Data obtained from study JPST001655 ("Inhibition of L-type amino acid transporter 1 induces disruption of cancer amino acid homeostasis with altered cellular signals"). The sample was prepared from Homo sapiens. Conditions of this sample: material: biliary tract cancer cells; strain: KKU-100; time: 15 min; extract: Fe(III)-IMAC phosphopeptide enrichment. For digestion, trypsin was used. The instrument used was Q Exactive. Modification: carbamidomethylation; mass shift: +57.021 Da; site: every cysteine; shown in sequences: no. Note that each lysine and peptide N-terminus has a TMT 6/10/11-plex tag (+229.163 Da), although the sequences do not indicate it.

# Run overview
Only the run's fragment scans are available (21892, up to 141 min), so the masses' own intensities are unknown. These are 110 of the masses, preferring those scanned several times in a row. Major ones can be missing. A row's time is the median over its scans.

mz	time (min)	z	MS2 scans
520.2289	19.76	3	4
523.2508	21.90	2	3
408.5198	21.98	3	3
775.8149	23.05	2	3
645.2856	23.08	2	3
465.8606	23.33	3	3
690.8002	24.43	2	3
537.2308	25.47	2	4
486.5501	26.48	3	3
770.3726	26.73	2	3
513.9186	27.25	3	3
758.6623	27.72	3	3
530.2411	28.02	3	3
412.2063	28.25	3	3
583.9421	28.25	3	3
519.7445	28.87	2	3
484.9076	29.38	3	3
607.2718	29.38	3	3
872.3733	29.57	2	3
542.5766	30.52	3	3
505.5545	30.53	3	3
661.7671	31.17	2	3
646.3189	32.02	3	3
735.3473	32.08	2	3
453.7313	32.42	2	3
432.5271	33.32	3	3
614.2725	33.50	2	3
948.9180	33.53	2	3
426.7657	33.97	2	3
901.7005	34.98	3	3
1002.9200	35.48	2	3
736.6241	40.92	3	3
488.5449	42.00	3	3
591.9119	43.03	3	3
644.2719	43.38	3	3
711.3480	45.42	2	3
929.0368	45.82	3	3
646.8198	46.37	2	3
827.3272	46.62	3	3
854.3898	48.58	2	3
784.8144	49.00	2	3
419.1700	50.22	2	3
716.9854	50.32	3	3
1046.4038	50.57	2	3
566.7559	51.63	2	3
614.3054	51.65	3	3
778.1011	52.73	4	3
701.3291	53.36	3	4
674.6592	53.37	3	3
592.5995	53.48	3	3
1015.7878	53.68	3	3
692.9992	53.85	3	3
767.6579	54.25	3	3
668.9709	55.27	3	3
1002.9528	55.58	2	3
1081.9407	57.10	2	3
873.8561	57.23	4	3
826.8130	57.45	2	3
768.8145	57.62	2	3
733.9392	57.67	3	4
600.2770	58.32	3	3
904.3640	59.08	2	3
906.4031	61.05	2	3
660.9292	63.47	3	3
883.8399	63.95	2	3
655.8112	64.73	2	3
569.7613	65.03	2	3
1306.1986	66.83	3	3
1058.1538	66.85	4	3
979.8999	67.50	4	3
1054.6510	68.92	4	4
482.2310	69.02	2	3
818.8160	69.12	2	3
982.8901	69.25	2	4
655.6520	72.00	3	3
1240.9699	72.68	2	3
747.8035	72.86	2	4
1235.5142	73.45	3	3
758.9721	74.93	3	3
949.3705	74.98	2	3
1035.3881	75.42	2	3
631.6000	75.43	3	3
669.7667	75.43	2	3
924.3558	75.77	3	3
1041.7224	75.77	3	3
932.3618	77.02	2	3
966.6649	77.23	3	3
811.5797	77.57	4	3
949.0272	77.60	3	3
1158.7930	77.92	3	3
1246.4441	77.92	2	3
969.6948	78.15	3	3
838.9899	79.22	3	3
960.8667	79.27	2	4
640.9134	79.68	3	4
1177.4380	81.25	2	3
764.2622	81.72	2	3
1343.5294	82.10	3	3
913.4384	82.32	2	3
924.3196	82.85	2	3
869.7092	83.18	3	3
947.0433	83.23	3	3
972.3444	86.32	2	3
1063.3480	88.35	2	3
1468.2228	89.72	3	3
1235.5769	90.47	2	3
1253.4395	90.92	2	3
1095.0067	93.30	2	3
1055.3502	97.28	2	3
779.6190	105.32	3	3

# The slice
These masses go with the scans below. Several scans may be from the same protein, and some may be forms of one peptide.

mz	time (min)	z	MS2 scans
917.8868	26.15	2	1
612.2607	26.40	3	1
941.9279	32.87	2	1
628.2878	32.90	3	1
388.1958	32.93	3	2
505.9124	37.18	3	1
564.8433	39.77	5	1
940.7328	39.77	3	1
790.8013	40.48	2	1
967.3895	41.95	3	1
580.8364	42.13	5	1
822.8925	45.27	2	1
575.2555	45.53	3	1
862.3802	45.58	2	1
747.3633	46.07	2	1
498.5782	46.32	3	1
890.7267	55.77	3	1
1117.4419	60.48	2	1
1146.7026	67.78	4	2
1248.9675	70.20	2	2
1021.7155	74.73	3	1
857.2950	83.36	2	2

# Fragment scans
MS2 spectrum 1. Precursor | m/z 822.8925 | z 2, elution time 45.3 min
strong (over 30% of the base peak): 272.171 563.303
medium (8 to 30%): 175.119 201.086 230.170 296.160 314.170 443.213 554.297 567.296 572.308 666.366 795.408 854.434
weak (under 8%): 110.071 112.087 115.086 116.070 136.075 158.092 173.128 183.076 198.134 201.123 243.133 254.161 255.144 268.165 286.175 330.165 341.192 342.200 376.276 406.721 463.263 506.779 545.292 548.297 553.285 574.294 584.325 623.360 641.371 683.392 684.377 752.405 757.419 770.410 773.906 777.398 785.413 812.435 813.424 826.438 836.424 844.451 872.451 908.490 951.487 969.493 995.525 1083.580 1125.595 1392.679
Peak labels: 175.119 y1, 230.170 whole tag, 574.294 y6, 112.087 immonium R-17, 158.092 y1-17
Shortlist:
1. ETSAATLS(+79.97)PGASSR at M+1 (very weak)
2. S(+79.97)SSMSVTGGRGGPR (very weak)
3. ETSAAT(+79.97)LSPGASSR at M+1 (very weak)
4. ETS(+79.97)AATLSPGASSR at M+1 (very weak)

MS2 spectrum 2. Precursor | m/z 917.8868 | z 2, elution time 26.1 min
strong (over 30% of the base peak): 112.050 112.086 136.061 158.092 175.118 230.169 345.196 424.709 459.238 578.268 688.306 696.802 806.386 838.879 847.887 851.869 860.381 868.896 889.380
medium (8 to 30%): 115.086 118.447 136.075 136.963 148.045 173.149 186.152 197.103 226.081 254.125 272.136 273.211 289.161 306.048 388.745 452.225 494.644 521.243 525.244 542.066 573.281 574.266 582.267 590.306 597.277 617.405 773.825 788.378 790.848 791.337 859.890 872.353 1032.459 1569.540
Peak labels: 345.196 b1, 868.896 parent-98^2+, 175.118 y1, 696.802 y12-98^2+, 230.169 whole tag, 688.306 b4, 578.268 y5-18, 459.238 b2, 112.086 immonium R-17, 424.709 y7-18^2+, 158.092 y1-17, 521.243 y4-18, 573.281 b3, 136.075 immonium Y, 452.225 y3, 272.136 y2-17, 525.244 y9-98^2+, 289.161 y2
Shortlist:
1. DNNN(+0.98)S(+79.97)NNRGSYNR (weak)
2. DNN(+0.98)NS(+79.97)NNRGSYNR (very weak)

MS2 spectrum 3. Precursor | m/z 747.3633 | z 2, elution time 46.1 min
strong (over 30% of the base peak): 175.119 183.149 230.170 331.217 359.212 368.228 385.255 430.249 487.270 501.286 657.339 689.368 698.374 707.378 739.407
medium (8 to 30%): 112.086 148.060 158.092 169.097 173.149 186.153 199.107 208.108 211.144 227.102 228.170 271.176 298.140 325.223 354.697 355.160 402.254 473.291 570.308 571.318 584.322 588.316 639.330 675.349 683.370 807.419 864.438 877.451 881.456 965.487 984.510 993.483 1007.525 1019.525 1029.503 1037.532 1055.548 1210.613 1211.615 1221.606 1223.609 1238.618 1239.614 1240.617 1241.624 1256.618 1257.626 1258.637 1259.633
Peak labels: 739.407 y7, 385.255 y3, 657.339 b5-98, 175.119 y1, 368.228 y3-17, 230.170 whole tag, 501.286 b3, 359.212 b1, 430.249 b2, 698.374 parent-98^2+, 331.217 a1, 183.149 int PL-28, 211.144 int PL, 588.316 b4, 402.254 a2, 271.176 y2-17, 473.291 a3, 227.102 int EP, 571.318 y5, 158.092 y1-17, 1037.532 y11-98, 355.160 int PAGE, 112.086 immonium R-17, 199.107 int EP-28, 169.097 int PA, 570.308 b4-18
Shortlist:
1. EAASS(+79.97)PAGEPLR (very strong)

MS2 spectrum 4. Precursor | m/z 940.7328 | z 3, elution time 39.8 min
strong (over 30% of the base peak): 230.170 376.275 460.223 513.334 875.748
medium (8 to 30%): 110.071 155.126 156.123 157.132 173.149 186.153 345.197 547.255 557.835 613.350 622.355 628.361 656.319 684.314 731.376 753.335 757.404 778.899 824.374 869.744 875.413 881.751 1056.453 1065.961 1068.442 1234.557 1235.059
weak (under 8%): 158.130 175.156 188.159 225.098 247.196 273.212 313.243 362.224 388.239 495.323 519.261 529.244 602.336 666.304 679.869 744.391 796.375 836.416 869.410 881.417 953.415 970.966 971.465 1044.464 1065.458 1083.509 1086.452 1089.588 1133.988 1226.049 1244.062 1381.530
Peak labels: 230.170 whole tag, 513.334 y2, 460.223 b2, 376.275 y1, 622.355 y6^2+, 345.197 b1, 547.255 b3, 656.319 a4, 753.335 b5-98, 684.314 b4, 110.071 immonium H, 1068.442 b8-98, 613.350 y6-18^2+, 557.835 y5^2+, 778.899 y9-98^2+, 731.376 int EDEK, 757.404 y4, 628.361 y3, 824.374 b6-98, 953.415 b7-98, 519.261 a3, 225.098 int SH, 679.869 y7^2+, 529.244 b3-18, 602.336 int DEK, 836.416 y10-98^2+, 666.304 b4-18, 495.323 y2-18, 744.391 y8^2+
Shortlist:
1. DDSHS(+79.97)AEDS(+79.97)EDEKEDHK (very strong)

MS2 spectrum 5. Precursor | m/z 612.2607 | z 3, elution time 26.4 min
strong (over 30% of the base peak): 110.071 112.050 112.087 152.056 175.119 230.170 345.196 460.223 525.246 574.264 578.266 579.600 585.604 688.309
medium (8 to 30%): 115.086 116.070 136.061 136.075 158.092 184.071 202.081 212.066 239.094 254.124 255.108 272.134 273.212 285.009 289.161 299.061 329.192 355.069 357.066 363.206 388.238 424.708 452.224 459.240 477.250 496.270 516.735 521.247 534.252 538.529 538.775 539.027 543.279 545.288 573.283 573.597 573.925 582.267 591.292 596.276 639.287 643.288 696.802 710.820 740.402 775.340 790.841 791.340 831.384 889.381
Peak labels: 175.119 y1, 688.309 b4, 579.600 parent-98^3+, 574.264 b3, 525.246 y9-98^2+, 460.223 b2, 578.266 y5-18, 345.196 b1, 112.087 immonium R-17, 230.170 whole tag, 136.075 immonium Y, 158.092 y1-17, 582.267 y10-98^2+, 639.287 y11-98^2+, 272.134 y2-17, 596.276 y5, 643.288 b10-98^2+, 696.802 y12-98^2+, 521.247 y4-18, 452.224 y3, 289.161 y2, 424.708 y7-18^2+
Shortlist:
1. DN(+0.98)NNS(+79.97)NNRGSYNR (moderate)
2. DNN(+0.98)NS(+79.97)NNRGSYNR (very weak)

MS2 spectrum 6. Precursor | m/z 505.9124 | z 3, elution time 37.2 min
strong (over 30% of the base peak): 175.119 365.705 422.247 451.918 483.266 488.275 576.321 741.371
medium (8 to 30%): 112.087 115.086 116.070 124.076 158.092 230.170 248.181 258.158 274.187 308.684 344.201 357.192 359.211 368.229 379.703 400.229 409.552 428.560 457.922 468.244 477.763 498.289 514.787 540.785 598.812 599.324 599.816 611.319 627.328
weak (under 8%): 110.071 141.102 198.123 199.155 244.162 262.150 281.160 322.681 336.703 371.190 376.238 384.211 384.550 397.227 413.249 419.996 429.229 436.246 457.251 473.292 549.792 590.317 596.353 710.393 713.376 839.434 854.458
Peak labels: 175.119 y1, 741.371 b4-17, 400.229 y4-98, 627.328 b3-17, 158.092 y1-17, 274.187 y2, 230.170 whole tag, 112.087 immonium R-17, 379.703 b4^2+, 498.289 b2-17, 258.158 b2^2+, 359.211 b1, 322.681 b3^2+, 436.246 b5^2+, 371.190 b4-17^2+, 854.458 b5-17
Shortlist:
1. ERENLM(+15.99)GS(+79.97)VR (very strong)

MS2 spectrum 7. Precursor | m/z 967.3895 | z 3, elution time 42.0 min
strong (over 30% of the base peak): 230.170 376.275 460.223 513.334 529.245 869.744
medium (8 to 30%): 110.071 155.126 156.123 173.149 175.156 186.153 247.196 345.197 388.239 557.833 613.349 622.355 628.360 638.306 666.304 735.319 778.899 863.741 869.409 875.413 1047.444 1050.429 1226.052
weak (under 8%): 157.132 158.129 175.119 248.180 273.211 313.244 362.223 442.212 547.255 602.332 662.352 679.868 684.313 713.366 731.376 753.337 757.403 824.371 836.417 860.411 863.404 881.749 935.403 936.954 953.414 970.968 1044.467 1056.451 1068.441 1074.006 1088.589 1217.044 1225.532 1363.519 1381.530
Peak labels: none made
Shortlist: unassigned

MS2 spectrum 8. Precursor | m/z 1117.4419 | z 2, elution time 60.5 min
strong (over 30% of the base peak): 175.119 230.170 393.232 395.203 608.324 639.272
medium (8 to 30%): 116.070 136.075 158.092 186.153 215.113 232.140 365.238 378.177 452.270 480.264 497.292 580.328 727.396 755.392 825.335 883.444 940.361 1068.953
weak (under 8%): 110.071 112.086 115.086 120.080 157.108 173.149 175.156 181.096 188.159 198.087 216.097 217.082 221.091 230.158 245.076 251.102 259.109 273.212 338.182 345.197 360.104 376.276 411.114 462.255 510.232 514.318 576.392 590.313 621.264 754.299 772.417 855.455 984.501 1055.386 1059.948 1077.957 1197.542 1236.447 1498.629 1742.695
Peak labels: 230.170 whole tag, 395.203 y3, 175.119 y1, 608.324 b3, 639.272 y5, 393.232 b1, 825.335 y7, 136.075 immonium Y, 480.264 b2, 365.238 a1, 158.092 y1-17, 580.328 a3, 883.444 b5, 755.392 b4, 940.361 y8, 215.113 y2-17, 727.396 a4, 378.177 y3-17, 452.270 a2, 232.140 y2, 510.232 y4, 120.080 immonium F, 590.313 b3-18, 245.076 int DE, 112.086 immonium R-17, 621.264 y5-18, 360.104 int DED, 855.455 a5, 198.087 int SQ-18, 754.299 y6, 157.108 y1-18, 462.255 b2-18, 221.091 int YG, 1055.386 y9, 217.082 int DE-28, 216.097 int SQ
Shortlist:
1. YSQFQES(+79.97)DDADEDYGR (very strong)

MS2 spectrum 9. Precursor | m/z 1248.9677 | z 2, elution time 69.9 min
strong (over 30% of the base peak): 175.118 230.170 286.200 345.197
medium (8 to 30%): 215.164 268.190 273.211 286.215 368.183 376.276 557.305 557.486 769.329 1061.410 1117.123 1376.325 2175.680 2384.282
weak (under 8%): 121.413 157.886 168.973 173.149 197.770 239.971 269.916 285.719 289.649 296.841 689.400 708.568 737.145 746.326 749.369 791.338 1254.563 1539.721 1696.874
Peak labels: none made
Shortlist: no peptide assigned

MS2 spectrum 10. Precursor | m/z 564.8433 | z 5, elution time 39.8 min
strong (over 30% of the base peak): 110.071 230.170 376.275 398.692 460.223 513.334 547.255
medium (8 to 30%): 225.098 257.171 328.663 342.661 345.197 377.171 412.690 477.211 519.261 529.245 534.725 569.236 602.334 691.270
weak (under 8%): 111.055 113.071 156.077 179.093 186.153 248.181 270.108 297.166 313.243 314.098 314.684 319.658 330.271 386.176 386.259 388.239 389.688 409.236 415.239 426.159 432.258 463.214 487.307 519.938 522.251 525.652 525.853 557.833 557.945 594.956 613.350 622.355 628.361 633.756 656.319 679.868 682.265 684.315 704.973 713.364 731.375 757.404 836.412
Same neutral mass as scan 4, at another charge and at about the same time. Shared peaks include scan 4's b4, y1, y2, y3, y4, y5^2+, y6^2+ and y7^2+.
Peak labels: 110.071 immonium H, 230.170 whole tag, 460.223 b2, 376.275 y1, 547.255 b3, 513.334 y2, 257.171 y2^2+, 377.171 b5-98^2+, 412.690 b6-98^2+, 477.211 b7-98^2+, 345.197 b1, 225.098 int SH, 519.261 a3, 534.725 b8-98^2+, 529.245 b3-18, 602.334 int DEK, 342.661 b4^2+, 628.361 y3, 314.684 y3^2+, 731.375 int EDEK, 557.833 y5^2+, 487.307 int EK, 622.355 y6^2+, 679.868 y7^2+, 684.315 b4, 415.239 y6^3+, 426.159 b5^2+, 757.404 y4, 656.319 a4, 613.350 y6-18^2+, 836.412 y10-98^2+
Shortlist:
1. DDSHS(+79.97)AEDS(+79.97)EDEKEDHK (very strong)

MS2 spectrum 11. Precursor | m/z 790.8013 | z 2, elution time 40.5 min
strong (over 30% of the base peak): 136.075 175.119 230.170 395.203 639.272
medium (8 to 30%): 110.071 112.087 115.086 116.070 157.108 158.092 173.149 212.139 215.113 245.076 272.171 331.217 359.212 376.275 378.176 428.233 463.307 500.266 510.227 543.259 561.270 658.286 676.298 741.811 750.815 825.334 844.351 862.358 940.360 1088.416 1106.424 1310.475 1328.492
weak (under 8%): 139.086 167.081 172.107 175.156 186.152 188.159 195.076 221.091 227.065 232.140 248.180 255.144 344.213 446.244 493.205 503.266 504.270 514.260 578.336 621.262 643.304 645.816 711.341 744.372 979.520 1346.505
Relative to scan 8, the neutral mass is about 653.28 Da lighter. Shared peaks include that scan's y1, y2, y3, y4, y5, y7 and y8.
Peak labels: 395.203 y3, 230.170 whole tag, 175.119 y1, 136.075 immonium Y, 639.272 y5, 158.092 y1-17, 658.286 b4-98, 825.334 y7, 844.351 b6-98, 112.087 immonium R-17, 1088.416 b8-98, 359.212 b1, 543.259 b3-98, 331.217 a1, 940.360 y8, 378.176 y3-17, 741.811 parent-98^2+, 428.233 b2-98, 510.227 y4, 215.113 y2-17, 245.076 int DE, 157.108 y1-18, 493.205 y4-17, 232.140 y2, 621.262 y5-18, 227.065 int DE-18, 221.091 int YG
Shortlist:
1. ES(+79.97)DDADEDYGR (very strong)

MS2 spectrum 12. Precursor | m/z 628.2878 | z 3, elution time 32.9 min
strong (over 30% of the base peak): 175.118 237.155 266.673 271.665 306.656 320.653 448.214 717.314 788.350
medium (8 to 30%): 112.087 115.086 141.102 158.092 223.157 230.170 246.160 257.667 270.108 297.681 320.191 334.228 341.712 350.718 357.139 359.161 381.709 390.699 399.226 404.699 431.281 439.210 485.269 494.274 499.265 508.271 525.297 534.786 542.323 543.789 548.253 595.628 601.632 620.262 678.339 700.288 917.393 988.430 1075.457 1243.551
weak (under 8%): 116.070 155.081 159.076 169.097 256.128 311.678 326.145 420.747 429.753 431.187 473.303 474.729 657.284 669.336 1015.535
Peak labels: 448.214 y4, 717.314 y7, 271.665 b3-98^2+, 175.118 y1, 237.155 b2^2+, 788.350 y8, 320.653 b3^2+, 620.262 y6, 542.323 b3-98, 270.108 int PGD, 1243.551 y13, 499.265 b8-98^2+, 359.161 y7^2+, 439.210 b6-18^2+, 112.087 immonium R-17, 158.092 y1-17, 595.628 parent-98^3+, 700.288 y7-17, 1075.457 y11, 320.191 b4-98^2+, 917.393 y9, 548.253 b8^2+, 230.170 whole tag, 404.699 b5^2+, 988.430 y10, 534.786 b9-98^2+, 141.102 int PA-28, 357.139 int PGDS, 399.226 b6-98^2+, 431.187 y4-17, 169.097 int PA, 155.081 int PG, 159.076 int AS, 474.729 b7-18^2+, 473.303 b2, 669.336 b12-98^2+, 256.128 int PAS
Shortlist:
1. SRS(+79.97)PASAEAPGDSGER (very strong)

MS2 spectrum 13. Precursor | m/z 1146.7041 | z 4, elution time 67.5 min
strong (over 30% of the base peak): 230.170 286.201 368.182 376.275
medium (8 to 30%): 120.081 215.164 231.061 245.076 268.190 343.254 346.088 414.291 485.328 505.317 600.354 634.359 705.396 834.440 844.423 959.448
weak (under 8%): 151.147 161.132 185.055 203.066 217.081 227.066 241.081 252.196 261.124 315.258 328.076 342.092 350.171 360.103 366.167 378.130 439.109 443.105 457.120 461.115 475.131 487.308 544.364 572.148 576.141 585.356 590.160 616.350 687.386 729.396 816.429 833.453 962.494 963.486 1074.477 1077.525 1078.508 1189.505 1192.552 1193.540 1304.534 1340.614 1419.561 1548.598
Peak labels: none made
Shortlist: no confident match

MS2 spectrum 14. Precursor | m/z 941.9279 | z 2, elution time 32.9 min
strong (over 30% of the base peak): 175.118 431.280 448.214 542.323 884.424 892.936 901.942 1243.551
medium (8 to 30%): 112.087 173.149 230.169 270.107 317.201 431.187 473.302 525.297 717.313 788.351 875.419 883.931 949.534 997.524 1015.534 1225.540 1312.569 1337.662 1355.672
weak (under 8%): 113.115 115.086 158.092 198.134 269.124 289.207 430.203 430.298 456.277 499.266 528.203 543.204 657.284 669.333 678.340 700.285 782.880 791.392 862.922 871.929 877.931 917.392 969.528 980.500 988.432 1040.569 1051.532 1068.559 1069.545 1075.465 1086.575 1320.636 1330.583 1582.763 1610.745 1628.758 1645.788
Same neutral mass as scan 12, in a different charge state and at about the same time. Shared peaks include scan 12's y1, y4, y7, y8, y9, y10, y11 and y13.
Peak labels: 448.214 y4, 892.936 parent-98^2+, 175.118 y1, 542.323 b3-98, 1243.551 y13, 788.351 y8, 230.169 whole tag, 473.302 b2, 1337.662 b12-98, 717.313 y7, 997.524 b8-98, 1312.569 y14-98, 112.087 immonium R-17, 270.107 int PGD, 317.201 b1, 431.187 y4-17, 1225.540 y13-18, 158.092 y1-17, 700.285 y7-17, 430.203 y4-18, 669.333 b12-98^2+, 988.432 y10, 1068.559 b9-98, 456.277 b2-17, 1610.745 b15-98, 543.204 int PGDSGE, 917.392 y9, 1075.465 y11, 499.266 b8-98^2+, 289.207 a1
Shortlist:
1. SRS(+79.97)PASAEAPGDSGER (very strong)

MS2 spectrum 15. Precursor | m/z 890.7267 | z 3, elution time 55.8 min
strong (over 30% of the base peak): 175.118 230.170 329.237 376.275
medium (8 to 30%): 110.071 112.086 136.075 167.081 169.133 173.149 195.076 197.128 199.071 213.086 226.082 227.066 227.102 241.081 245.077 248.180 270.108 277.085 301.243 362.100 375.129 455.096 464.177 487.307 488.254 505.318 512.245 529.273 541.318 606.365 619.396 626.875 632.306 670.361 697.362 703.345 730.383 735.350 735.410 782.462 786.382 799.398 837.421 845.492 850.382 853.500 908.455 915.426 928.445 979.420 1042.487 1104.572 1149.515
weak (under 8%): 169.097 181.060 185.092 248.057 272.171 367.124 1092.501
Peak labels: 230.170 whole tag, 175.118 y1, 697.362 y7, 703.345 b5, 979.420 b7, 632.306 b4, 1104.572 y12-98, 529.273 y5, 837.421 y9-98, 908.455 y10-98, 915.426 b7-64, 786.382 b6-64, 112.086 immonium R-17, 850.382 b6, 512.245 y5-17, 1092.501 b8
Shortlist:
1. SEGEAM(+15.99)EICSEPVAAS(+79.97)PAPAGER (very strong)

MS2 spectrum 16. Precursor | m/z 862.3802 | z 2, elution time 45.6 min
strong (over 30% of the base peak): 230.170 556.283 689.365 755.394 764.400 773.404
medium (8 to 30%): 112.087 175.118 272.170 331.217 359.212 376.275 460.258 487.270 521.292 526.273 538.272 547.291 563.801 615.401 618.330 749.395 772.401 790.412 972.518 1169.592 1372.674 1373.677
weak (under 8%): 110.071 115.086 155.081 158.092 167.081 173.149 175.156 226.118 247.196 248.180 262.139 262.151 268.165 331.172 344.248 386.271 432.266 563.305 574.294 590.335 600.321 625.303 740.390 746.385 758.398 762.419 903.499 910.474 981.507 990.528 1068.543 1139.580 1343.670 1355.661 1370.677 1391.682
Peak labels: 230.170 whole tag, 556.283 y6-98, 689.365 b5, 359.212 b1, 175.118 y1, 790.412 b6, 618.330 b4, 972.518 b8-98, 331.217 a1, 547.291 b3, 460.258 b2, 772.401 b6-18, 112.087 immonium R-17, 158.092 y1-17, 226.118 int PGA, 590.335 a4, 262.151 y2, 331.172 y3-98, 762.419 a6, 903.499 b7, 432.266 a2, 600.321 b4-18
Shortlist:
1. ETSAATLS(+79.97)PGAS(+79.97)SR (strong)
2. ETSAATLS(+79.97)PGASS(+79.97)R (very weak)
Positional isomers that this scan does not fully resolve.

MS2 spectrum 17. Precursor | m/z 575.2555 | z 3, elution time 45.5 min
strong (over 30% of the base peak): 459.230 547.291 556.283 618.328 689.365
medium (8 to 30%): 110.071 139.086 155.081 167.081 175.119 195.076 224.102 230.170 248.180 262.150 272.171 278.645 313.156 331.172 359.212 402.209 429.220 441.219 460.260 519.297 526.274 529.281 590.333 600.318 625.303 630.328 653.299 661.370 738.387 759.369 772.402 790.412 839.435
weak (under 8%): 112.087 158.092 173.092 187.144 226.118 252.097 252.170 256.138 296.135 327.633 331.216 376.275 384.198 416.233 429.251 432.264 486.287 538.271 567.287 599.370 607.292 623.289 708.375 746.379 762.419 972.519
The same neutral mass as scan 16, in a different charge state and at about the same time. Recurring here: scan 16's b1, b2, b3, b4, b5, b6, y1 and y2.
Peak labels: 618.328 b4, 689.365 b5, 547.291 b3, 459.230 y5-98, 556.283 y6-98, 590.333 a4, 230.170 whole tag, 529.281 b3-18, 278.645 y6-98^2+, 175.119 y1, 359.212 b1, 460.260 b2, 790.412 b6, 772.402 b6-18, 402.209 y4-98, 661.370 a5, 519.297 a3, 600.318 b4-18, 155.081 int PG, 331.172 y3-98, 262.150 y2, 331.216 a1, 762.419 a6, 158.092 y1-17, 432.264 a2, 112.087 immonium R-17, 327.633 y6^2+, 173.092 int AT, 226.118 int PGA, 972.519 b8-98
Shortlist:
1. ETSAATLS(+79.97)PGAS(+79.97)SR (strong)
2. ETSAATLS(+79.97)PGASS(+79.97)R (very weak)
Positional isomers that this scan does not fully resolve.

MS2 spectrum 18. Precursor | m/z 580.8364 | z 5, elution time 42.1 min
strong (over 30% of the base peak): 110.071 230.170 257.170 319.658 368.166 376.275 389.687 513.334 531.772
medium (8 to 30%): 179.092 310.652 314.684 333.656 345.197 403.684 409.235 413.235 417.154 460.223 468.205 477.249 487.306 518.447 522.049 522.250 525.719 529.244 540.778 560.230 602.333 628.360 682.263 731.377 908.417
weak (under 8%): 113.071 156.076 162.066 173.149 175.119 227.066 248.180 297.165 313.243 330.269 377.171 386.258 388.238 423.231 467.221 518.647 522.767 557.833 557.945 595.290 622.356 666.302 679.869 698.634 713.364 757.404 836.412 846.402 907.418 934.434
Against scan 10, this peptide measures about 79.97 Da heavier. Recurring here: that scan's y2, y2^2+, y3, y3^2+, y4, y5^2+, y6^2+ and y7^2+.
Peak labels: 230.170 whole tag, 110.071 immonium H, 376.275 y1, 513.334 y2, 257.170 y2^2+, 460.223 b2, 529.244 b3-98, 345.197 b1, 602.333 int DEK, 628.360 y3, 314.684 y3^2+, 333.656 b4-98^2+, 417.154 b5-98^2+, 731.377 int EDEK, 557.833 y5^2+, 679.869 y7^2+, 666.302 b4-98, 836.412 y10-98^2+, 757.404 y4, 622.356 y6^2+
Shortlist:
1. DDS(+79.97)HS(+79.97)AEDS(+79.97)EDEKEDHK (very strong)

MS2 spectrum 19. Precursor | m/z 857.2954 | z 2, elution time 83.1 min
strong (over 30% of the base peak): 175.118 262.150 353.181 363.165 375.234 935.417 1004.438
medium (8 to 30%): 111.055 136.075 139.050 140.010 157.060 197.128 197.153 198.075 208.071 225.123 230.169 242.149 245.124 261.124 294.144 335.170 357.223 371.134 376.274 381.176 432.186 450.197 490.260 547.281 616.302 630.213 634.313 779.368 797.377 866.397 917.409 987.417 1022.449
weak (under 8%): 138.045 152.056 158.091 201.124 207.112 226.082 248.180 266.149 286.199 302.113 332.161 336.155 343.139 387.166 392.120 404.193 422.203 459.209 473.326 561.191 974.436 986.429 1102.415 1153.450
Peak labels: none made
Shortlist: none found

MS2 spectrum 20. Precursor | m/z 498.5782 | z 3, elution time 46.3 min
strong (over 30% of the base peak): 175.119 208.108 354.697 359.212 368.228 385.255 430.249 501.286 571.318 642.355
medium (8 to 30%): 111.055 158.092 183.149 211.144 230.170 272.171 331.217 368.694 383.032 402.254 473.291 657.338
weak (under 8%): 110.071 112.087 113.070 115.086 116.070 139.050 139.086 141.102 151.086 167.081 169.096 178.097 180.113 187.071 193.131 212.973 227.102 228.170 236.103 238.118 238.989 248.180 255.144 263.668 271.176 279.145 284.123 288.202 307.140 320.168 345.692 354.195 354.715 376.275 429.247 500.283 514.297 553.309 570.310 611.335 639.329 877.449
Same neutral mass as scan 3, at another charge and at about the same time. The peaks in common include scan 3's b1, b2, b3, y1, y3 and y5.
Peak labels: 501.286 b3, 430.249 b2, 571.318 y5, 642.355 y6, 385.255 y3, 175.119 y1, 368.228 y3-17, 359.212 b1, 657.338 b5-98, 473.291 a3, 402.254 a2, 183.149 int PL-28, 230.170 whole tag, 211.144 int PL, 331.217 a1, 158.092 y1-17, 271.176 y2-17, 570.310 b4-18, 141.102 int PA-28, 288.202 y2, 112.087 immonium R-17, 514.297 y4, 193.131 y3^2+, 169.096 int PA, 284.123 int GEP, 227.102 int EP, 187.071 int GE, 553.309 y5-18
Shortlist:
1. EAASS(+79.97)PAGEPLR (moderate)
2. EAAS(+79.97)SPAGEPLR (very weak)
Positional isomers that this scan does not fully resolve.

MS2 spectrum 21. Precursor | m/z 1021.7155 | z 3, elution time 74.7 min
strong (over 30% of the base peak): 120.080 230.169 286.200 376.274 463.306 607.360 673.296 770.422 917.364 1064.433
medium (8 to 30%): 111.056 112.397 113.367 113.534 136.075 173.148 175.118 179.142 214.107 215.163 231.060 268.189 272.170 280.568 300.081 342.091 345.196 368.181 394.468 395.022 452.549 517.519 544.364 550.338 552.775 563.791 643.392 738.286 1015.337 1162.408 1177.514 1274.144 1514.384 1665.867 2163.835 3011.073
Peak labels: 607.360 y4, 120.080 immonium F, 230.169 whole tag, 917.364 b7-98, 376.274 y1, 463.306 y2, 673.296 b5-98, 770.422 y5, 1064.433 b8-98, 136.075 immonium Y, 231.060 int DD, 1015.337 b7, 1177.514 b9-98, 1162.408 b8, 345.196 b1, 550.338 y3
Shortlist:
1. DSGS(+79.97)DEDFLM(+15.99)EDDDDS(+79.97)DYGSSK (moderate)
2. DS(+79.97)GSDEDFLM(+15.99)EDDDDS(+79.97)DYGSSK (very weak)
Positional isomers that this scan does not fully resolve.

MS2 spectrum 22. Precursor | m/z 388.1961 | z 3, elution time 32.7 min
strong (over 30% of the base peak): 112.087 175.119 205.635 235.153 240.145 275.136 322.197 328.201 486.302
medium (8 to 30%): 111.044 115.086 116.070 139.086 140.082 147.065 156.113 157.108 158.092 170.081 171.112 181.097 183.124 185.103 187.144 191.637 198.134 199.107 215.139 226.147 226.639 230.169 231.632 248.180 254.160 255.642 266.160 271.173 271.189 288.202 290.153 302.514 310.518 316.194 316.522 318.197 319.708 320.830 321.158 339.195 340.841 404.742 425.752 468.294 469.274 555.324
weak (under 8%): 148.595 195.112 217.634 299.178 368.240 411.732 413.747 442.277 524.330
Peak labels: 175.119 y1, 112.087 immonium R-17, 288.202 y2, 158.092 y1-17, 271.173 y2-17, 230.169 whole tag, 157.108 y1-18
Shortlist:
1. YSS(+79.97)DLIR (weak)
2. YS(+79.97)SDLIR (weak)
Positional isomers that this scan does not fully resolve.

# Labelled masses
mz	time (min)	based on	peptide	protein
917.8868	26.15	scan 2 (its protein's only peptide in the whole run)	DNNN(+0.98)S(+79.97)NNRGSYNR (uncertain)	HNRNPUL1, if the peptide is right (rests on one peptide)
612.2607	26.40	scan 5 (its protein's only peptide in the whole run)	DN(+0.98)NNS(+79.97)NNRGSYNR (uncertain)	HNRNPUL1 (rests on one peptide)
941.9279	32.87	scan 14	SRS(+79.97)PASAEAPGDSGER	ZNF511
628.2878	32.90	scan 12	SRS(+79.97)PASAEAPGDSGER	ZNF511
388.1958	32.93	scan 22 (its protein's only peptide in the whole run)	YSS(+79.97)DLIR (site uncertain)	ZNF333 (rests on one peptide)
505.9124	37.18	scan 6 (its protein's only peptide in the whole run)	ERENLM(+15.99)GS(+79.97)VR	GOSR1 (rests on one peptide)
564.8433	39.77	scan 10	DDSHS(+79.97)AEDS(+79.97)EDEKEDHK	NUCKS1
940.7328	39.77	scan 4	DDSHS(+79.97)AEDS(+79.97)EDEKEDHK	NUCKS1
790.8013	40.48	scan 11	ES(+79.97)DDADEDYGR	NUCKS1
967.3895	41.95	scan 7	unknown	-
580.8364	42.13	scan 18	DDS(+79.97)HS(+79.97)AEDS(+79.97)EDEKEDHK	NUCKS1
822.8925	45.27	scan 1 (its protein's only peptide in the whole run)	ETSAATLS(+79.97)PGASSR at M+1 (only a guess)	TEX264, if the peptide is right (rests on one peptide)
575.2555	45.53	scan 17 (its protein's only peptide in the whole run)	ETSAATLS(+79.97)PGAS(+79.97)SR (site uncertain)	TEX264 (rests on one peptide)
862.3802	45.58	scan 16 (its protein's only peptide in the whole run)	ETSAATLS(+79.97)PGAS(+79.97)SR (site uncertain)	TEX264 (rests on one peptide)
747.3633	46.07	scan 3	EAASS(+79.97)PAGEPLR	SIRT1
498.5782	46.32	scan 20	EAASS(+79.97)PAGEPLR (site uncertain)	SIRT1
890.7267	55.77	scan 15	SEGEAM(+15.99)EICSEPVAAS(+79.97)PAPAGER	ZNF511
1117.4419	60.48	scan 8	YSQFQES(+79.97)DDADEDYGR	NUCKS1
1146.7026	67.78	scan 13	unknown	-
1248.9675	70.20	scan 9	unknown	-
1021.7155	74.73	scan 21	DSGS(+79.97)DEDFLM(+15.99)EDDDDS(+79.97)DYGSSK (site uncertain)	NUCKS1
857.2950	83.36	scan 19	unknown	-

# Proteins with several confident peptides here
- Scans 4, 8, 10, 11, 18 and 21: 4 peptides of Nuclear ubiquitous casein and cyclin-dependent kinase substrate 1 (NUCKS1, Q9H1E3). These scans cover residues 13-28, 71-87 and 129-150 of its 243 residues.
- Scans 12, 14 and 15: 2 peptides of Zinc finger protein 511 (ZNF511, Q8NB15). These scans cover residues 183-221 of its 252 residues.